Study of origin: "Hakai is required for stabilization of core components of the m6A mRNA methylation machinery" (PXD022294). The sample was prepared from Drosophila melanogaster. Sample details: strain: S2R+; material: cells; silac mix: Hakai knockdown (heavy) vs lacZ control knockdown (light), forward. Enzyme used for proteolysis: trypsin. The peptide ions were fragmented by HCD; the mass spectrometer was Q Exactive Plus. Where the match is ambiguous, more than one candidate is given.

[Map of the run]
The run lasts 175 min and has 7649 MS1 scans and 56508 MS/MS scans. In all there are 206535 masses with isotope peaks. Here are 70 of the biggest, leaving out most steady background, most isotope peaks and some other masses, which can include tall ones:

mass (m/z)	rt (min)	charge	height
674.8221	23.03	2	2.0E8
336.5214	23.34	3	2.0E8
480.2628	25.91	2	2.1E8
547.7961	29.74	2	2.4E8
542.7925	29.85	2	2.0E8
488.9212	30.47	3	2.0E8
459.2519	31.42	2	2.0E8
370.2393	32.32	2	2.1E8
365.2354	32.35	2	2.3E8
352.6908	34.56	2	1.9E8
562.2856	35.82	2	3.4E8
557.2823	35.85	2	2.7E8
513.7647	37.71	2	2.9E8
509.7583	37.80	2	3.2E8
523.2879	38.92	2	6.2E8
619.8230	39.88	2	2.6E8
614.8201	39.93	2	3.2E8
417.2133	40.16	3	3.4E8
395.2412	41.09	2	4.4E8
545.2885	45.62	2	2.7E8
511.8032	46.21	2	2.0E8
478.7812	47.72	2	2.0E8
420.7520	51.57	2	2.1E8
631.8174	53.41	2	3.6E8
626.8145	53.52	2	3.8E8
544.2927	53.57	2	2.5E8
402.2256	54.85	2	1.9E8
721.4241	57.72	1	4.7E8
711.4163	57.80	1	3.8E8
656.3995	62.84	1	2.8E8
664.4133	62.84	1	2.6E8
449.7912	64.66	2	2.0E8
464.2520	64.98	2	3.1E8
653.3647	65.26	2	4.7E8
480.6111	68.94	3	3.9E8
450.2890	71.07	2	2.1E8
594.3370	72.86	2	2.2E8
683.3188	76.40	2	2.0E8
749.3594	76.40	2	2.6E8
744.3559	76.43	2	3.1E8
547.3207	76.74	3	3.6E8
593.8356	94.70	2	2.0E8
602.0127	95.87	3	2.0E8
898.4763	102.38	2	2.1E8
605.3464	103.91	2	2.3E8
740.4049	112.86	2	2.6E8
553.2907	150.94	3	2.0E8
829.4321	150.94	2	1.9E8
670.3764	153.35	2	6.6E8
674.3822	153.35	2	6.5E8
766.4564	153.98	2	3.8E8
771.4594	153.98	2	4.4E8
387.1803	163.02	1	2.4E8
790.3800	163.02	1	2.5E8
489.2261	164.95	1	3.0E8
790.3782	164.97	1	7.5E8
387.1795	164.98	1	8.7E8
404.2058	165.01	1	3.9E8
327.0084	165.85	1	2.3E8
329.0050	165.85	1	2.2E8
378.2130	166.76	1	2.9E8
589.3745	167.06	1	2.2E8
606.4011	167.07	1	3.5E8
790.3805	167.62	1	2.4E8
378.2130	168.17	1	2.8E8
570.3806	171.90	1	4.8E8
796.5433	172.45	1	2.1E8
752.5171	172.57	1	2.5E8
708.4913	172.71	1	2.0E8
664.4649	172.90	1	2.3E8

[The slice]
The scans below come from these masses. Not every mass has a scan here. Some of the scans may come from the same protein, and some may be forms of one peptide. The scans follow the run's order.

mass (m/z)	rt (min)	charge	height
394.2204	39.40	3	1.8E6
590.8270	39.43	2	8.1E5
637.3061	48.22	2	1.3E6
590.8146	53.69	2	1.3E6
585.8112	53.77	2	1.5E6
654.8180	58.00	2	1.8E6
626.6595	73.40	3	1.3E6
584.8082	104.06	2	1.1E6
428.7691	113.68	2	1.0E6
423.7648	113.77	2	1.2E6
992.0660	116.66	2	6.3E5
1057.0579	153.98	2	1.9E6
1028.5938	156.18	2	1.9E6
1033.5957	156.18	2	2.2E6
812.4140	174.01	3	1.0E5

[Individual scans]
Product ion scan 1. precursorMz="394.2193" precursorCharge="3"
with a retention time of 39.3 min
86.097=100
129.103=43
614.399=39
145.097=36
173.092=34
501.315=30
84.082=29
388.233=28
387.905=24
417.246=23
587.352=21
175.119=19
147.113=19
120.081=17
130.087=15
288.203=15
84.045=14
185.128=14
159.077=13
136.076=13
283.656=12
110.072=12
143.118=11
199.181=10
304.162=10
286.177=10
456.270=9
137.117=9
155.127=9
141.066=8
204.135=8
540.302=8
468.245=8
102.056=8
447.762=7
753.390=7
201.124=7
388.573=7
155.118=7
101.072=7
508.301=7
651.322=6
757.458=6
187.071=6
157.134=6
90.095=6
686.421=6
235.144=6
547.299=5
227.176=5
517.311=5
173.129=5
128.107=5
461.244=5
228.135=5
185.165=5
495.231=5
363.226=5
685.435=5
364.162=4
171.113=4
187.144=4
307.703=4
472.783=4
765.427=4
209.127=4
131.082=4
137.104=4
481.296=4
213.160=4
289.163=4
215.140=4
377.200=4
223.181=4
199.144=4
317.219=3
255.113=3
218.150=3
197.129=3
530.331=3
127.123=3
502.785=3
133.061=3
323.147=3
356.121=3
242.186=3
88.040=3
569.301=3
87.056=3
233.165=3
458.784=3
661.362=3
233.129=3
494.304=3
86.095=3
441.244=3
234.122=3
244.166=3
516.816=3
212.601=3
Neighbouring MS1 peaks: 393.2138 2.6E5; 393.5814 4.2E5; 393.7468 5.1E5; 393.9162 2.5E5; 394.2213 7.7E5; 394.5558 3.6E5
Matched peaks:
86.097	imm. L/I
417.246	y3
587.352	y5
175.119	y1
84.045	imm. E-18
159.077	b2
110.072	imm. H
304.162	y2
141.066	b2-18
540.302	y10^2+
102.056	imm. E
447.762	y8^2+
101.072	imm. Q
651.322	b7
757.458	y7
686.421	y6
228.135	internal-AVG
495.231	b5
209.127	y3^2+
131.082	a2
530.331	y4
502.785	y9-18^2+
323.147	internal-GQH
212.601	b4^2+
Leading candidate: TGQHAVGLLER, probability 99%
From: Protein downstream neighbor of son homolog (hd, Q9VNA8)

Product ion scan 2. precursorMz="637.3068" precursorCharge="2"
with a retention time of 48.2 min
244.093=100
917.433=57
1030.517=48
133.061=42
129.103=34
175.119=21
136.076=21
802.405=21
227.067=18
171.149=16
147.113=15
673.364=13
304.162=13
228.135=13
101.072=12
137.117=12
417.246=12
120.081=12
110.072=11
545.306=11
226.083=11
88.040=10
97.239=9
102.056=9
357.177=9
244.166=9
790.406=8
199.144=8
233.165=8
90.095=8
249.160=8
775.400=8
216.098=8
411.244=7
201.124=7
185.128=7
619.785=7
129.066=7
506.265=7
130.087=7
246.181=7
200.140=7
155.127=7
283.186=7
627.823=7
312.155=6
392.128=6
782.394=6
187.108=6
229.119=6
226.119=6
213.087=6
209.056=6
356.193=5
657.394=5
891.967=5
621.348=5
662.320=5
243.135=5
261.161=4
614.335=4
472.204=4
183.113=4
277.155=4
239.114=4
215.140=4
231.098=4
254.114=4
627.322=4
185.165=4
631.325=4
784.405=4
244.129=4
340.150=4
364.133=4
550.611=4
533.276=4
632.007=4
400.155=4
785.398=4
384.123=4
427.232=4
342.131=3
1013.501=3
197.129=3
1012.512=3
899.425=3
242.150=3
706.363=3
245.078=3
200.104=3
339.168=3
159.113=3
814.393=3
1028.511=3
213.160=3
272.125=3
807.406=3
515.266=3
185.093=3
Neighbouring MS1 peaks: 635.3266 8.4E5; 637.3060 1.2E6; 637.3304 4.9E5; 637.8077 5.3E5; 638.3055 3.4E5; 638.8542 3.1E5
Matched peaks:
244.093	b2
917.433	y7
1030.517	y8
175.119	y1
802.405	y6
227.067	b2-17
673.364	y5
304.162	y2
101.072	imm. Q
417.246	y3
545.306	y4
226.083	b2-18
88.040	a1
102.056	imm. E
357.177	b3
216.098	a2
201.124	internal-LD-28
229.119	internal-LD
243.135	internal-LE
472.204	b4
215.140	internal-LE-28
340.150	b3-17
1012.512	y8-18
899.425	y7-18
242.150	internal-QL
245.078	internal-DE
339.168	b3-18
Leading candidate: DQLDEQQLER, probability 99%
From: LD16635p (Dmel\CG11927, Q9VR36)

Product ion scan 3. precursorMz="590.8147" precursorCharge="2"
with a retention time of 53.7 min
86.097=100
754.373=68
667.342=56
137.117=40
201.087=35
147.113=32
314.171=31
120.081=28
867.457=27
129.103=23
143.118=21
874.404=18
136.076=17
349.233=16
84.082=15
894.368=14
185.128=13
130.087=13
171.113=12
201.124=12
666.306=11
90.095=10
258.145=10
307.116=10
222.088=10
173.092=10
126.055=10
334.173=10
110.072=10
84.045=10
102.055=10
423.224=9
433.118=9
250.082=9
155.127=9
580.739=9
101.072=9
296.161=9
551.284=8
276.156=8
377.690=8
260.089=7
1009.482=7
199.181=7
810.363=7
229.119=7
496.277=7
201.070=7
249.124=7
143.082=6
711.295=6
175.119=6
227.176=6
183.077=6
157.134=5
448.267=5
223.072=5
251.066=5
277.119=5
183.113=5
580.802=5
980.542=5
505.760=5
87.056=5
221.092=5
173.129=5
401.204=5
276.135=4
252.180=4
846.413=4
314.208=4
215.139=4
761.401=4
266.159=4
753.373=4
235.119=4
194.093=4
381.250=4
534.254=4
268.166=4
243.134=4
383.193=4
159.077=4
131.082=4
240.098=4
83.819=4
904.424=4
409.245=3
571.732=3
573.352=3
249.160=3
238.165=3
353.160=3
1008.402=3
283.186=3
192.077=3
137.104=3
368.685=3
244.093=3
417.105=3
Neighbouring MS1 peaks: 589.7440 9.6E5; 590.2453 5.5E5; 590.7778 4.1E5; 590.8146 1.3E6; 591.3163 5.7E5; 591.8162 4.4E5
Matched peaks:
86.097	imm. L/I
754.373	y7
667.342	y6
201.087	b2
314.171	b3
867.457	b9
185.128	y1
173.092	a2
334.173	y6^2+
84.045	imm. E-18
102.055	a1
296.161	b3-18
377.690	y7^2+
496.277	b5-18
183.077	b2-18
980.542	y9
87.056	imm. N
314.208	internal-LLS
409.245	b4-18
368.685	y7-18^2+
Leading candidate: EALLSPANAER(+10.01), probability 99%
From: Coenzyme Q8 (Coq8, Q9VYI6)

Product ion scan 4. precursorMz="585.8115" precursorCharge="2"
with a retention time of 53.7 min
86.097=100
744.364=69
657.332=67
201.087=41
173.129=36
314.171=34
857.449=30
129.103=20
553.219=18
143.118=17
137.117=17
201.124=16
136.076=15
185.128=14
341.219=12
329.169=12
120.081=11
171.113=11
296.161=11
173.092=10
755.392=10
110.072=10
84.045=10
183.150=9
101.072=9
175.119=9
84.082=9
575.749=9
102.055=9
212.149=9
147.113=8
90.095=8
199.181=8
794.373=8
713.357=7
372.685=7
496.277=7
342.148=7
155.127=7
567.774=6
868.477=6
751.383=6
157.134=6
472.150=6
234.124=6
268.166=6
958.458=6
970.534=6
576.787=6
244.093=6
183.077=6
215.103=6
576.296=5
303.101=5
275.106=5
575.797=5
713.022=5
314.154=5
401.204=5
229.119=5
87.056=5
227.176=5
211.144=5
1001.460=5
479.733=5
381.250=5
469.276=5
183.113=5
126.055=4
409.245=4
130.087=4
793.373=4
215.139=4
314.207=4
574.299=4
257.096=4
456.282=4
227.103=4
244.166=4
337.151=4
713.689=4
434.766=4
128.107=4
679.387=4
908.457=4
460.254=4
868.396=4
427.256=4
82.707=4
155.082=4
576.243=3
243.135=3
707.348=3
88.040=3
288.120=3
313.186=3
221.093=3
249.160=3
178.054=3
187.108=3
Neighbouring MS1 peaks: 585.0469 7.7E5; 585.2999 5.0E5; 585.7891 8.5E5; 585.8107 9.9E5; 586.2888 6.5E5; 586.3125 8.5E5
Compared with scan 3, this peptide measures about 10.01 Da lighter. Shared peaks include that scan's b2 and b3. Moved by the same mass, divided by the ion's charge: that scan's y1 to 175.119, y6 to 657.332, y6^2+ to 329.169, y7 to 744.364, y7^2+ to 372.685.
Matched peaks:
86.097	imm. L/I
744.364	y7
657.332	y6
201.087	b2
173.129	internal-LS-28
314.171	b3
857.449	y8
201.124	internal-LS
185.128	internal-AL
329.169	y6^2+
296.161	b3-18
173.092	a2
84.045	imm. E-18
175.119	y1
102.055	a1
199.181	internal-LL-28
372.685	y7^2+
496.277	b5-18
157.134	internal-AL-28
970.534	y9
183.077	b2-18
87.056	imm. N
227.176	internal-LL
183.113	internal-LS-18
409.245	b4-18
314.207	internal-LLS
427.256	b4
Leading candidate: EALLSPANAER, probability 99%
From: Coenzyme Q8 (Coq8, Q9VYI6)

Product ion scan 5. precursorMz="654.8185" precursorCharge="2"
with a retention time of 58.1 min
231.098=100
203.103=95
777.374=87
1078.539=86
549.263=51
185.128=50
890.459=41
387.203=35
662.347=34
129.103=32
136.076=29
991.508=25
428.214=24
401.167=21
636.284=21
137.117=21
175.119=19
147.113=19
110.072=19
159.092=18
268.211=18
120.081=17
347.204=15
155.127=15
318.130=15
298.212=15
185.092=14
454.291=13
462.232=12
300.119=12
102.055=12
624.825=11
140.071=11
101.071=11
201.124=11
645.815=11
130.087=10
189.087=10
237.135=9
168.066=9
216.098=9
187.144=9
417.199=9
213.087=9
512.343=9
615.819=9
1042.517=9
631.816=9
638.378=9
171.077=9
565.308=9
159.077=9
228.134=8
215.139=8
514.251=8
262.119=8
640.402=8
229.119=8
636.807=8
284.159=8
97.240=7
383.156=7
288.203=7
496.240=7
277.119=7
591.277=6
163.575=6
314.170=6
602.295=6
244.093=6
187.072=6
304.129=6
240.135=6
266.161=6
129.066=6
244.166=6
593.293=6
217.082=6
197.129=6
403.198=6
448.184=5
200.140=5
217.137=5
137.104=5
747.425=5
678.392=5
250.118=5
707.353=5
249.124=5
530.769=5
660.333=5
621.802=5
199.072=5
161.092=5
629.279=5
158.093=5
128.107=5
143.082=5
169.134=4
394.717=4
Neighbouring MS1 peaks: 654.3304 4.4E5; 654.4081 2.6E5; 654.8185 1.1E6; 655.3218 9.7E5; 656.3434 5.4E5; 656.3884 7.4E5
Matched peaks:
231.098	b2
203.103	a2
777.374	y7
1078.539	y10
549.263	y5
890.459	y8
662.347	y6
991.508	y9
401.167	b4-18
175.119	y1
347.204	y3
318.130	b3
462.232	y4
300.119	b3-18
102.055	imm. E
201.124	internal-IS
645.815	parent-18^2+
189.087	internal-ST
187.144	internal-TL-28
417.199	internal-STLD
213.087	b2-18
171.077	internal-ST-18
159.077	internal-DA-28
215.139	internal-TL
514.251	b5-18
229.119	internal-LD
187.072	internal-DA
217.082	internal-ES
197.129	internal-TL-18
530.769	y10-18^2+
199.072	internal-ES-18
161.092	internal-ST-28
629.279	b6-18
158.093	y1-17
Leading candidate: TESTLDISDATR, probability 99%
From: Protein downstream neighbor of son homolog (hd, Q9VNA8)

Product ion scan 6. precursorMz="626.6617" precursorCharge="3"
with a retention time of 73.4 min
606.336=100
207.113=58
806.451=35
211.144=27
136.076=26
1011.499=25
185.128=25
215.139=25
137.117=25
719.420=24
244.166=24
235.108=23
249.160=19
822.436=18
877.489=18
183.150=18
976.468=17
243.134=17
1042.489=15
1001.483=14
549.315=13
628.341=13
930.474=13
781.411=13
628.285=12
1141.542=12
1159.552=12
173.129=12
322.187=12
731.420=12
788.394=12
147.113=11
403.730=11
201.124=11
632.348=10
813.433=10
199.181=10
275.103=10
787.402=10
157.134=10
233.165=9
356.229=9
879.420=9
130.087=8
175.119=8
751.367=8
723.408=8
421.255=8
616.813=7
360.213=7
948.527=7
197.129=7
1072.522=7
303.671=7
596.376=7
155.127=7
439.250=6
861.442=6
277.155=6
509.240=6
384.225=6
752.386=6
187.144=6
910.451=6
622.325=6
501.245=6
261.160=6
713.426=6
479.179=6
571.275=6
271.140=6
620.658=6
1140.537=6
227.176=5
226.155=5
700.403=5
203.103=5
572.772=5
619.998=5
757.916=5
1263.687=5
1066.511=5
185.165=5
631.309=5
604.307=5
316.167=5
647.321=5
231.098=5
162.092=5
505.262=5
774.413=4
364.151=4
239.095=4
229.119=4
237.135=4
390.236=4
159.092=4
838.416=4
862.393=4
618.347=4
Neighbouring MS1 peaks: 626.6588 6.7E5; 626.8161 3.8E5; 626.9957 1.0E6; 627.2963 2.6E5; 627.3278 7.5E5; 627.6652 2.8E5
Matched peaks:
606.336	y5
207.113	a2
806.451	y7
185.128	y1
719.420	y6
235.108	b2
822.436	y15^2+
877.489	y8
1001.483	b9
549.315	y4
1141.542	b11-18
1159.552	b11
173.129	internal-SI-28
322.187	y2
403.730	y7^2+
201.124	internal-SI
632.348	y12^2+
813.433	y15-18^2+
421.255	y3
360.213	y6^2+
948.527	y9
1072.522	b10
303.671	y5^2+
439.250	y8^2+
501.245	b9^2+
479.179	b4
571.275	b11-18^2+
620.658	parent-18^3+
700.403	y13^2+
757.916	y14^2+
1263.687	y12
316.167	internal-PFA
364.151	b3
237.135	internal-VH
838.416	b16-18^2+
Leading candidate: SFEDK(+8.01)PFAAASIGQVHR(+10.01), probability 99%
From: Coenzyme Q8 (Coq8, Q9VYI6)

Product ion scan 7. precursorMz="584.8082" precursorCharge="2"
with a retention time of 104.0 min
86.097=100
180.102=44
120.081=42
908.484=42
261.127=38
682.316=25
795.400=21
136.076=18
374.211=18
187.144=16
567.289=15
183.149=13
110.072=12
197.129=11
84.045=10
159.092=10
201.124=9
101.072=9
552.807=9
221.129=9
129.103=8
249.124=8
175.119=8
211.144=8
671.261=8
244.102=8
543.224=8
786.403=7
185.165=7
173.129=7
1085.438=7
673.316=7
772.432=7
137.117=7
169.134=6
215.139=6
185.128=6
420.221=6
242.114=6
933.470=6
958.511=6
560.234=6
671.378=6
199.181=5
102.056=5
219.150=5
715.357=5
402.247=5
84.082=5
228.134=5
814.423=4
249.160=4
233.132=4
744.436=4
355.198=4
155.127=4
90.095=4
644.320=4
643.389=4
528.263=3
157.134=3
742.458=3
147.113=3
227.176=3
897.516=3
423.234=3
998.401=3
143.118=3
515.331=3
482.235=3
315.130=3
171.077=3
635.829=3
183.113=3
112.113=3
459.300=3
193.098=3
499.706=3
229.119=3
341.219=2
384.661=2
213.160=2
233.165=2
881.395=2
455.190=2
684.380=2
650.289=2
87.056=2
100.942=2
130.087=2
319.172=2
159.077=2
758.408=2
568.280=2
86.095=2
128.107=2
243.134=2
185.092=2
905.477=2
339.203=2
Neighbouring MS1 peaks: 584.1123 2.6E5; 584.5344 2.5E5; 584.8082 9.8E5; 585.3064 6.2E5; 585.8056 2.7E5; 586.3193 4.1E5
Matched peaks:
86.097	imm. L/I
120.081	imm. F
908.484	y8
261.127	b2
682.316	y6
795.400	y7
374.211	b3
567.289	y5
197.129	b2-64
201.124	internal-ID-28
552.807	parent-64^2+
175.119	y1
420.221	y4
199.181	internal-LI-28
233.132	a2
528.263	y9^2+
227.176	internal-LI
229.119	internal-ID
Leading candidate: LM(+15.99)LIDFGSTR, probability 99%
From: Coenzyme Q8 (Coq8, Q9VYI6)

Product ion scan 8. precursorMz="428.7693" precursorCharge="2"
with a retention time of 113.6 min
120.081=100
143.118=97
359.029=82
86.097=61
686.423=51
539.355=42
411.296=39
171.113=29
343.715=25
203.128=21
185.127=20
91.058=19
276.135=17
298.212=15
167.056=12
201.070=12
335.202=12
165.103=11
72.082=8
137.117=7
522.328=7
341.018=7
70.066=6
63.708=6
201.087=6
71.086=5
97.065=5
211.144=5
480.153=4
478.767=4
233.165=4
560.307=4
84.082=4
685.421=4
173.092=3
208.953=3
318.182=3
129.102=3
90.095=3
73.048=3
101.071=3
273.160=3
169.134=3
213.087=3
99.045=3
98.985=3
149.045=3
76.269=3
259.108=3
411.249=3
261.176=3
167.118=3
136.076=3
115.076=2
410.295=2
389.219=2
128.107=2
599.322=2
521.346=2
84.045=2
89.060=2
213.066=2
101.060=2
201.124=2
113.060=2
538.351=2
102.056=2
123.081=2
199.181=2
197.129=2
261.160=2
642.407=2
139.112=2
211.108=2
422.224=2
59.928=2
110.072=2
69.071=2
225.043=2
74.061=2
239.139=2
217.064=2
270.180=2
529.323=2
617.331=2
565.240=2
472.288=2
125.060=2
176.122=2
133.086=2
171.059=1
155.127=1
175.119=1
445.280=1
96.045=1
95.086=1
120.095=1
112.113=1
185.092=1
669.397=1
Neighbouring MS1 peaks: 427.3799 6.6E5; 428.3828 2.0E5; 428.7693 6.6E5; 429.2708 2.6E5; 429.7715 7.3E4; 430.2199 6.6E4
Matched peaks:
120.081	imm. F
143.118	a2
86.097	imm. L/I
686.423	y5
539.355	y4
411.296	y3
171.113	b2
343.715	y5^2+
185.127	y1
276.135	internal-FQ
298.212	y2
335.202	y5-17^2+
522.328	y4-17
233.165	internal-LF-28
318.182	b3
101.071	imm. Q
167.118	y1-18
389.219	internal-LFQ
521.346	y4-18
84.045	imm. Q-17
261.160	internal-LF
270.180	y4^2+
669.397	y5-17
Leading candidate: GLFQLLR(+10.01), probability 98%
From: Protein downstream neighbor of son homolog (hd, Q9VNA8)

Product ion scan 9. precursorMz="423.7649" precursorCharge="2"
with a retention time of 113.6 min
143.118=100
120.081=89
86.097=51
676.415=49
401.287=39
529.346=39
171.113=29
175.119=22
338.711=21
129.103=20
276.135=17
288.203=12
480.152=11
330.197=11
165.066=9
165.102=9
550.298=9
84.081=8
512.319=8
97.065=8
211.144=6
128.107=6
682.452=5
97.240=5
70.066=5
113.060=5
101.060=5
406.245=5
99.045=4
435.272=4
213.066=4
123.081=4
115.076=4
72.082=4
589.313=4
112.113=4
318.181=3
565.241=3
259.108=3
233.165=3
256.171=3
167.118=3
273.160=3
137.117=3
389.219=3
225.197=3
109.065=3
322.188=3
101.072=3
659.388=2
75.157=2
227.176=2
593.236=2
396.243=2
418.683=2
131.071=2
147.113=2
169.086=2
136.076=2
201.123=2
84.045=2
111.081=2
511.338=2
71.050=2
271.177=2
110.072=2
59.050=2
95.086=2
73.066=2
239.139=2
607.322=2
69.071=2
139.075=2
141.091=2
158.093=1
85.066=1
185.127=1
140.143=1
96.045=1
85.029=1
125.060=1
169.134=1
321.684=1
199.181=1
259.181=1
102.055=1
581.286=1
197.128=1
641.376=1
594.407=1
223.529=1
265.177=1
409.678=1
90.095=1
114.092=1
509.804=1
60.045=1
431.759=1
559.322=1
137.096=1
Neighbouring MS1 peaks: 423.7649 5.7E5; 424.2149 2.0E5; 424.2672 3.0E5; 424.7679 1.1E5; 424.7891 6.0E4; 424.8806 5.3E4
Against scan 8, this peptide measures about 10.01 Da lighter. Shared peaks include scan 8's b2 and b3. Moved by the same mass, divided by the ion's charge: that scan's y1 to 175.119, y2 to 288.203, y3 to 401.287, y4 to 529.346, y4^2+ to 265.177.
Matched peaks:
143.118	a2
120.081	imm. F
86.097	imm. L/I
676.415	y5
401.287	y3
529.346	y4
171.113	b2
175.119	y1
338.711	y5^2+
276.135	internal-FQ
288.203	y2
330.197	y5-17^2+
512.319	y4-17
318.181	b3
389.219	internal-LFQ
101.072	imm. Q
659.388	y5-17
227.176	internal-LL
84.045	imm. Q-17
511.338	y4-18
271.177	y2-17
158.093	y1-17
199.181	internal-LL-28
265.177	y4^2+
559.322	b5
Leading candidate: GLFQLLR, probability 95%
From: Protein downstream neighbor of son homolog (hd, Q9VNA8)

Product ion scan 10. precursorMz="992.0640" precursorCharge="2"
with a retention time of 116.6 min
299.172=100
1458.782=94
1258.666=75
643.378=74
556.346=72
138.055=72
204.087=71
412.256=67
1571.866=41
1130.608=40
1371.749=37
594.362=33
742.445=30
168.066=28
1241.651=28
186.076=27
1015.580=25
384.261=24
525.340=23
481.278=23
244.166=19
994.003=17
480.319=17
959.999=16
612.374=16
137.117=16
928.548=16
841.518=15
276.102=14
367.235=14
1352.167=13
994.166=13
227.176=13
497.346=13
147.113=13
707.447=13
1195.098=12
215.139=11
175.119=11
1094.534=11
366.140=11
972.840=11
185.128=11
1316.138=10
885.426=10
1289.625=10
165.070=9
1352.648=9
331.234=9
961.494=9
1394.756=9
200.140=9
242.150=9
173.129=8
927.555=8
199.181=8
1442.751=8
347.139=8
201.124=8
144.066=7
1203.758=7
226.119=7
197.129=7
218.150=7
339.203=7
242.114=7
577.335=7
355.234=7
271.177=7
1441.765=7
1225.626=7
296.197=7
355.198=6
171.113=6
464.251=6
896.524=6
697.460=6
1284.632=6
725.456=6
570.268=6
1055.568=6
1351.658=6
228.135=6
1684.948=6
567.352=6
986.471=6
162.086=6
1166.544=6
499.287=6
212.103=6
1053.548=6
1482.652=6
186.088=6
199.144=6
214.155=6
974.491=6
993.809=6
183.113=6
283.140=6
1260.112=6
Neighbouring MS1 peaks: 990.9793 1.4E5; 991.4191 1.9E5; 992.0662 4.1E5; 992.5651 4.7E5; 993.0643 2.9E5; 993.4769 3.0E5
Matched peaks:
299.172	b3
1458.782	y14
1258.666	y12
643.378	y6
556.346	y5
412.256	b4
1571.866	y15
1130.608	y11
1371.749	y13
594.362	b6-18
742.445	y7
1015.580	y10
384.261	a4
525.340	b5
612.374	b6
928.548	y9
841.518	y8
227.176	internal-IL
497.346	a5
147.113	y1
707.447	b7-18
185.128	internal-LA
331.234	y3
200.140	y2-18
242.150	internal-QI
199.181	internal-IL-28
201.124	y2-17
226.119	internal-PQ
218.150	y2
339.203	internal-PQL
355.234	internal-QIL
271.177	a3
1441.765	y14-17
171.113	b2
697.460	a7
725.456	b7
1055.568	b10
1684.948	y16
499.287	y10-18^2+
186.088	internal-GQ
199.144	internal-VV
214.155	internal-QI-28
Leading candidate: IGQILSIQDSSVVSPQLAK, probability 99%
From: Coenzyme Q8 (Coq8, Q9VYI6)

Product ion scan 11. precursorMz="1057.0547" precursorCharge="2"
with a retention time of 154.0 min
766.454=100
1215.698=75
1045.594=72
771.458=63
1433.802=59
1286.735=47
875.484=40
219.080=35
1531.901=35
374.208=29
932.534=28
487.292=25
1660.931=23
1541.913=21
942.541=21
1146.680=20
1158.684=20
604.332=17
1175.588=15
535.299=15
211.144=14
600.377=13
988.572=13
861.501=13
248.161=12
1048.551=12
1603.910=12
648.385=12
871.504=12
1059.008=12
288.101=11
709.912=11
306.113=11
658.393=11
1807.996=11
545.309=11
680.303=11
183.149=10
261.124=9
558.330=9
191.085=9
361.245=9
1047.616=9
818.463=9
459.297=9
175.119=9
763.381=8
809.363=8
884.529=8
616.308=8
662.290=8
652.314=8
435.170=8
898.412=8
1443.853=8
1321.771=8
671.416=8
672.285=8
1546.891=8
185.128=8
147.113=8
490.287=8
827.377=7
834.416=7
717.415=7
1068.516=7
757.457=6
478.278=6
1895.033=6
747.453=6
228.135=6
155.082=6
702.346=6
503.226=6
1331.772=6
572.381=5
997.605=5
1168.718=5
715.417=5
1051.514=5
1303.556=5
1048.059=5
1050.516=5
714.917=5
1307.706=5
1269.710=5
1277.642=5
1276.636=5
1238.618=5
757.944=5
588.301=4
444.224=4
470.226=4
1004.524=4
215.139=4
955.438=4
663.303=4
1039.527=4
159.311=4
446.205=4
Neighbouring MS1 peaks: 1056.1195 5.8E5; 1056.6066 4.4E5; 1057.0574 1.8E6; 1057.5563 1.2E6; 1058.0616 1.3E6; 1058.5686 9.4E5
Matched peaks:
1215.698	y12
1045.594	y10
1433.802	y14
1286.735	y13
875.484	y8
219.080	b2
1660.931	y17
1158.684	y11
604.332	y5
988.572	y9
248.161	y2
1048.551	parent-17^2+
1603.910	y16
288.101	b3-18
306.113	b3
1807.996	y18
680.303	b7
191.085	a2
361.245	y3
818.463	y7
763.381	b8-64
809.363	b8-18
616.308	b7-64
652.314	a7
435.170	b4-18
898.412	b9
1546.891	y15
147.113	y1
490.287	y4
827.377	b8
834.416	b9-64
717.415	y6
1068.516	b11
1895.033	y19
228.135	internal-LN
155.082	b2-64
503.226	b6-64
1051.514	b11-18 M+1
1048.059	parent-18^2+
1050.516	b11-18
1269.710	y13-17
1277.642	b14-18
1238.618	b13
1004.524	b11-64
215.139	internal-TL
955.438	b10
446.205	b5-64
Leading candidate: M(+15.99)ASFGGLFAGLGLGTLNELTK, probability 99%
From: Coenzyme Q8 (Coq8, Q9VYI6)

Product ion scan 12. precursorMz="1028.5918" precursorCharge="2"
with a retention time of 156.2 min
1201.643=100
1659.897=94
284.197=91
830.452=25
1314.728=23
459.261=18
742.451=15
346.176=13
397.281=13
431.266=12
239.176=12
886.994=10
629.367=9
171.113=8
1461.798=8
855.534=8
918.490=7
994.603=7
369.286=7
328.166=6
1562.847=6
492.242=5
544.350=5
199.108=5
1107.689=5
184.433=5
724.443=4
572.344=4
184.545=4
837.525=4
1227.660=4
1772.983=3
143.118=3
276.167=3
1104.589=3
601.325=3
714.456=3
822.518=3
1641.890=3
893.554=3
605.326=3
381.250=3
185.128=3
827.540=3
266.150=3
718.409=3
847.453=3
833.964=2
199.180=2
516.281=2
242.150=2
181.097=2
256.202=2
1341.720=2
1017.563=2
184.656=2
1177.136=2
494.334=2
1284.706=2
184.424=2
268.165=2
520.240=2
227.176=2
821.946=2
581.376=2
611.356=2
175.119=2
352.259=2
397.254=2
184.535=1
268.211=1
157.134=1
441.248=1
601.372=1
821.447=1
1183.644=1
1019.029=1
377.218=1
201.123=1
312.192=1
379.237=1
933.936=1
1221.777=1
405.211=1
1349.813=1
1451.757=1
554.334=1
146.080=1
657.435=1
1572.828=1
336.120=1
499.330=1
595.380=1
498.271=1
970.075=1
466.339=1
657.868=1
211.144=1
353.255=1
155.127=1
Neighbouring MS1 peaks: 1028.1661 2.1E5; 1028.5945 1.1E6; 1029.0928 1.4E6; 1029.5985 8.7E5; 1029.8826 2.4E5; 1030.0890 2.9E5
Matched peaks:
1201.643	y11
1659.897	y15
284.197	b3
830.452	y15^2+
1314.728	y12
459.261	internal-LPTF
742.451	b7
346.176	internal-PTF
397.281	b4
886.994	y16^2+
171.113	b2
1461.798	y13
855.534	b8
918.490	y8
369.286	a4
328.166	internal-PTF-18
1562.847	y14
492.242	y4
199.108	internal-PT
724.443	b7-18
837.525	b8-18
1772.983	y16
143.118	a2
276.167	y2
1104.589	y10
601.325	y11^2+
714.456	a7
1641.890	y15-18
605.326	y5
827.540	a8
718.409	y6
847.453	y7
199.180	internal-LI-28
181.097	internal-PT-18
256.202	a3
1017.563	y9
494.334	b5
227.176	internal-LI
821.946	y15-17^2+
175.119	y1
821.447	y15-18^2+
201.123	internal-LS
312.192	internal-LPT
405.211	y3
595.380	b6
466.339	a5
657.868	y12^2+
211.144	internal-LP
Leading candidate: GLILPTFLPSVAELLSETR, probability 99%
From: Protein downstream neighbor of son homolog (hd, Q9VNA8)

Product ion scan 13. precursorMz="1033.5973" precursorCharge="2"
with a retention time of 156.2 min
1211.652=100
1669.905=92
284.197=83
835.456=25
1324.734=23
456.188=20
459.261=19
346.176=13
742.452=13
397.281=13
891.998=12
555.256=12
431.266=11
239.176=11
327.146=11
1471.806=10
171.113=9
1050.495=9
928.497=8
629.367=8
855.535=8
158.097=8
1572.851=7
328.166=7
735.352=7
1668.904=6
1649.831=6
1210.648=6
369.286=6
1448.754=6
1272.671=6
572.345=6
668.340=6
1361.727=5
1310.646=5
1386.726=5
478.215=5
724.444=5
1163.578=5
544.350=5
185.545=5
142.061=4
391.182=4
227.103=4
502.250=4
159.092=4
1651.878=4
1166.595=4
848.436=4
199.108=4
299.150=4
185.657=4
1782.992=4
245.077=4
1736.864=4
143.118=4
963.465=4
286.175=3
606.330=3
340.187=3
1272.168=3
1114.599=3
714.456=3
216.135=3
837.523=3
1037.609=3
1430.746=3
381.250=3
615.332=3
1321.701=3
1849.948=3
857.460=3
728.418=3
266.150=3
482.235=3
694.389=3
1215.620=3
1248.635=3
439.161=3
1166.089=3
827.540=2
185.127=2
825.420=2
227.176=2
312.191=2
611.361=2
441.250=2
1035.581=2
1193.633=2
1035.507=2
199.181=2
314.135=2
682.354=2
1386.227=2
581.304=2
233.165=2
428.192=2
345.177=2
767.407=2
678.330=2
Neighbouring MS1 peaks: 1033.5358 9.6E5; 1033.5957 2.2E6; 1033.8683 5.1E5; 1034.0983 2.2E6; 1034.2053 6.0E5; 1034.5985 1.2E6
Compared with scan 12, the neutral mass is about 10.01 Da heavier. Recurring here: that scan's b2, b3, b4, b7 and b8. Moved by the same mass: that scan's y1 to 185.127, y2 to 286.175, y4 to 502.250, y5 to 615.332, y6 to 728.418.
Matched peaks:
1211.652	y11
1669.905	y15
284.197	b3
835.456	y15^2+
1324.734	y12
459.261	internal-LPTF
346.176	internal-PTF
742.452	b7
397.281	b4
891.998	y16^2+
1471.806	y13
171.113	b2
928.497	y8
855.535	b8
1572.851	y14
328.166	internal-PTF-18
369.286	a4
724.444	b7-18
502.250	y4
199.108	internal-PT
1782.992	y16
143.118	a2
286.175	y2
606.330	y11^2+
1114.599	y10
714.456	a7
837.523	b8-18
615.332	y5
857.460	y7
728.418	y6
827.540	a8
185.127	y1
227.176	internal-LI
312.191	internal-LPT
1193.633	y11-18
199.181	internal-LI-28
Leading candidate: GLILPTFLPSVAELLSETR(+10.01), probability 99%
From: Protein downstream neighbor of son homolog (hd, Q9VNA8)

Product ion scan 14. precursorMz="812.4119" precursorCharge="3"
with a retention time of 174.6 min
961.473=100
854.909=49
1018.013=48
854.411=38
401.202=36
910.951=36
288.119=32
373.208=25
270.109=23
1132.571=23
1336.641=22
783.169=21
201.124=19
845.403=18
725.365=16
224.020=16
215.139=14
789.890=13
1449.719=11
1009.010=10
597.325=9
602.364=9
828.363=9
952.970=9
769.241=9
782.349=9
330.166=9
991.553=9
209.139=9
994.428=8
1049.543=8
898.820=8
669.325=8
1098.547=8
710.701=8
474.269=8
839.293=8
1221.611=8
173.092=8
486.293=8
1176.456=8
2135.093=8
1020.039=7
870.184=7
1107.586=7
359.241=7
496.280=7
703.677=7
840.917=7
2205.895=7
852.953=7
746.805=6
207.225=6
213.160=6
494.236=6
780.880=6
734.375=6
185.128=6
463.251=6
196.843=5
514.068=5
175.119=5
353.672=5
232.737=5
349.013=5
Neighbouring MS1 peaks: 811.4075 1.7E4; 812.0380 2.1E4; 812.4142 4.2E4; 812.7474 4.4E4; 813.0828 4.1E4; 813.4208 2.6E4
Matched peaks: none
Leading candidate: unknown

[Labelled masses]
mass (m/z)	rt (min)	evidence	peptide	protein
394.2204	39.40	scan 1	TGQHAVGLLER	hd
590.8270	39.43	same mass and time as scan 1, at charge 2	TGQHAVGLLER	hd
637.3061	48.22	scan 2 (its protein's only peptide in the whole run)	DQLDEQQLER	LD16635p (Q9VR36) (rests on one peptide)
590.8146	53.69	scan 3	EALLSPANAER(+10.01)	Coq8
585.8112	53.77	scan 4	EALLSPANAER	Coq8
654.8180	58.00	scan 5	TESTLDISDATR	hd
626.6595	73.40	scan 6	SFEDK(+8.01)PFAAASIGQVHR(+10.01)	Coq8
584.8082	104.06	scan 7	LM(+15.99)LIDFGSTR	Coq8
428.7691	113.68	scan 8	GLFQLLR(+10.01)	hd
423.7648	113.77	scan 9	GLFQLLR	hd
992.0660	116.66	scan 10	IGQILSIQDSSVVSPQLAK	Coq8
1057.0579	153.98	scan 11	M(+15.99)ASFGGLFAGLGLGTLNELTK	Coq8
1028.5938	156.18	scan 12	GLILPTFLPSVAELLSETR	hd
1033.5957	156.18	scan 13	GLILPTFLPSVAELLSETR(+10.01)	hd
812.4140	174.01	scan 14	unassigned	-

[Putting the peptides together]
- Scans 1, 5, 8, 9, 12 and 13: 4 peptides of Protein downstream neighbor of son homolog (hd, Q9VNA8). These scans cover residues 192-203, 252-258, 463-481 and 546-556 of its 568 residues.
- Scans 3, 4, 6, 7, 10 and 11: 5 peptides of Coenzyme Q8 (Coq8, Q9VYI6). These scans cover residues 237-257, 270-280, 295-313, 348-364 and 521-530 of its 661 residues.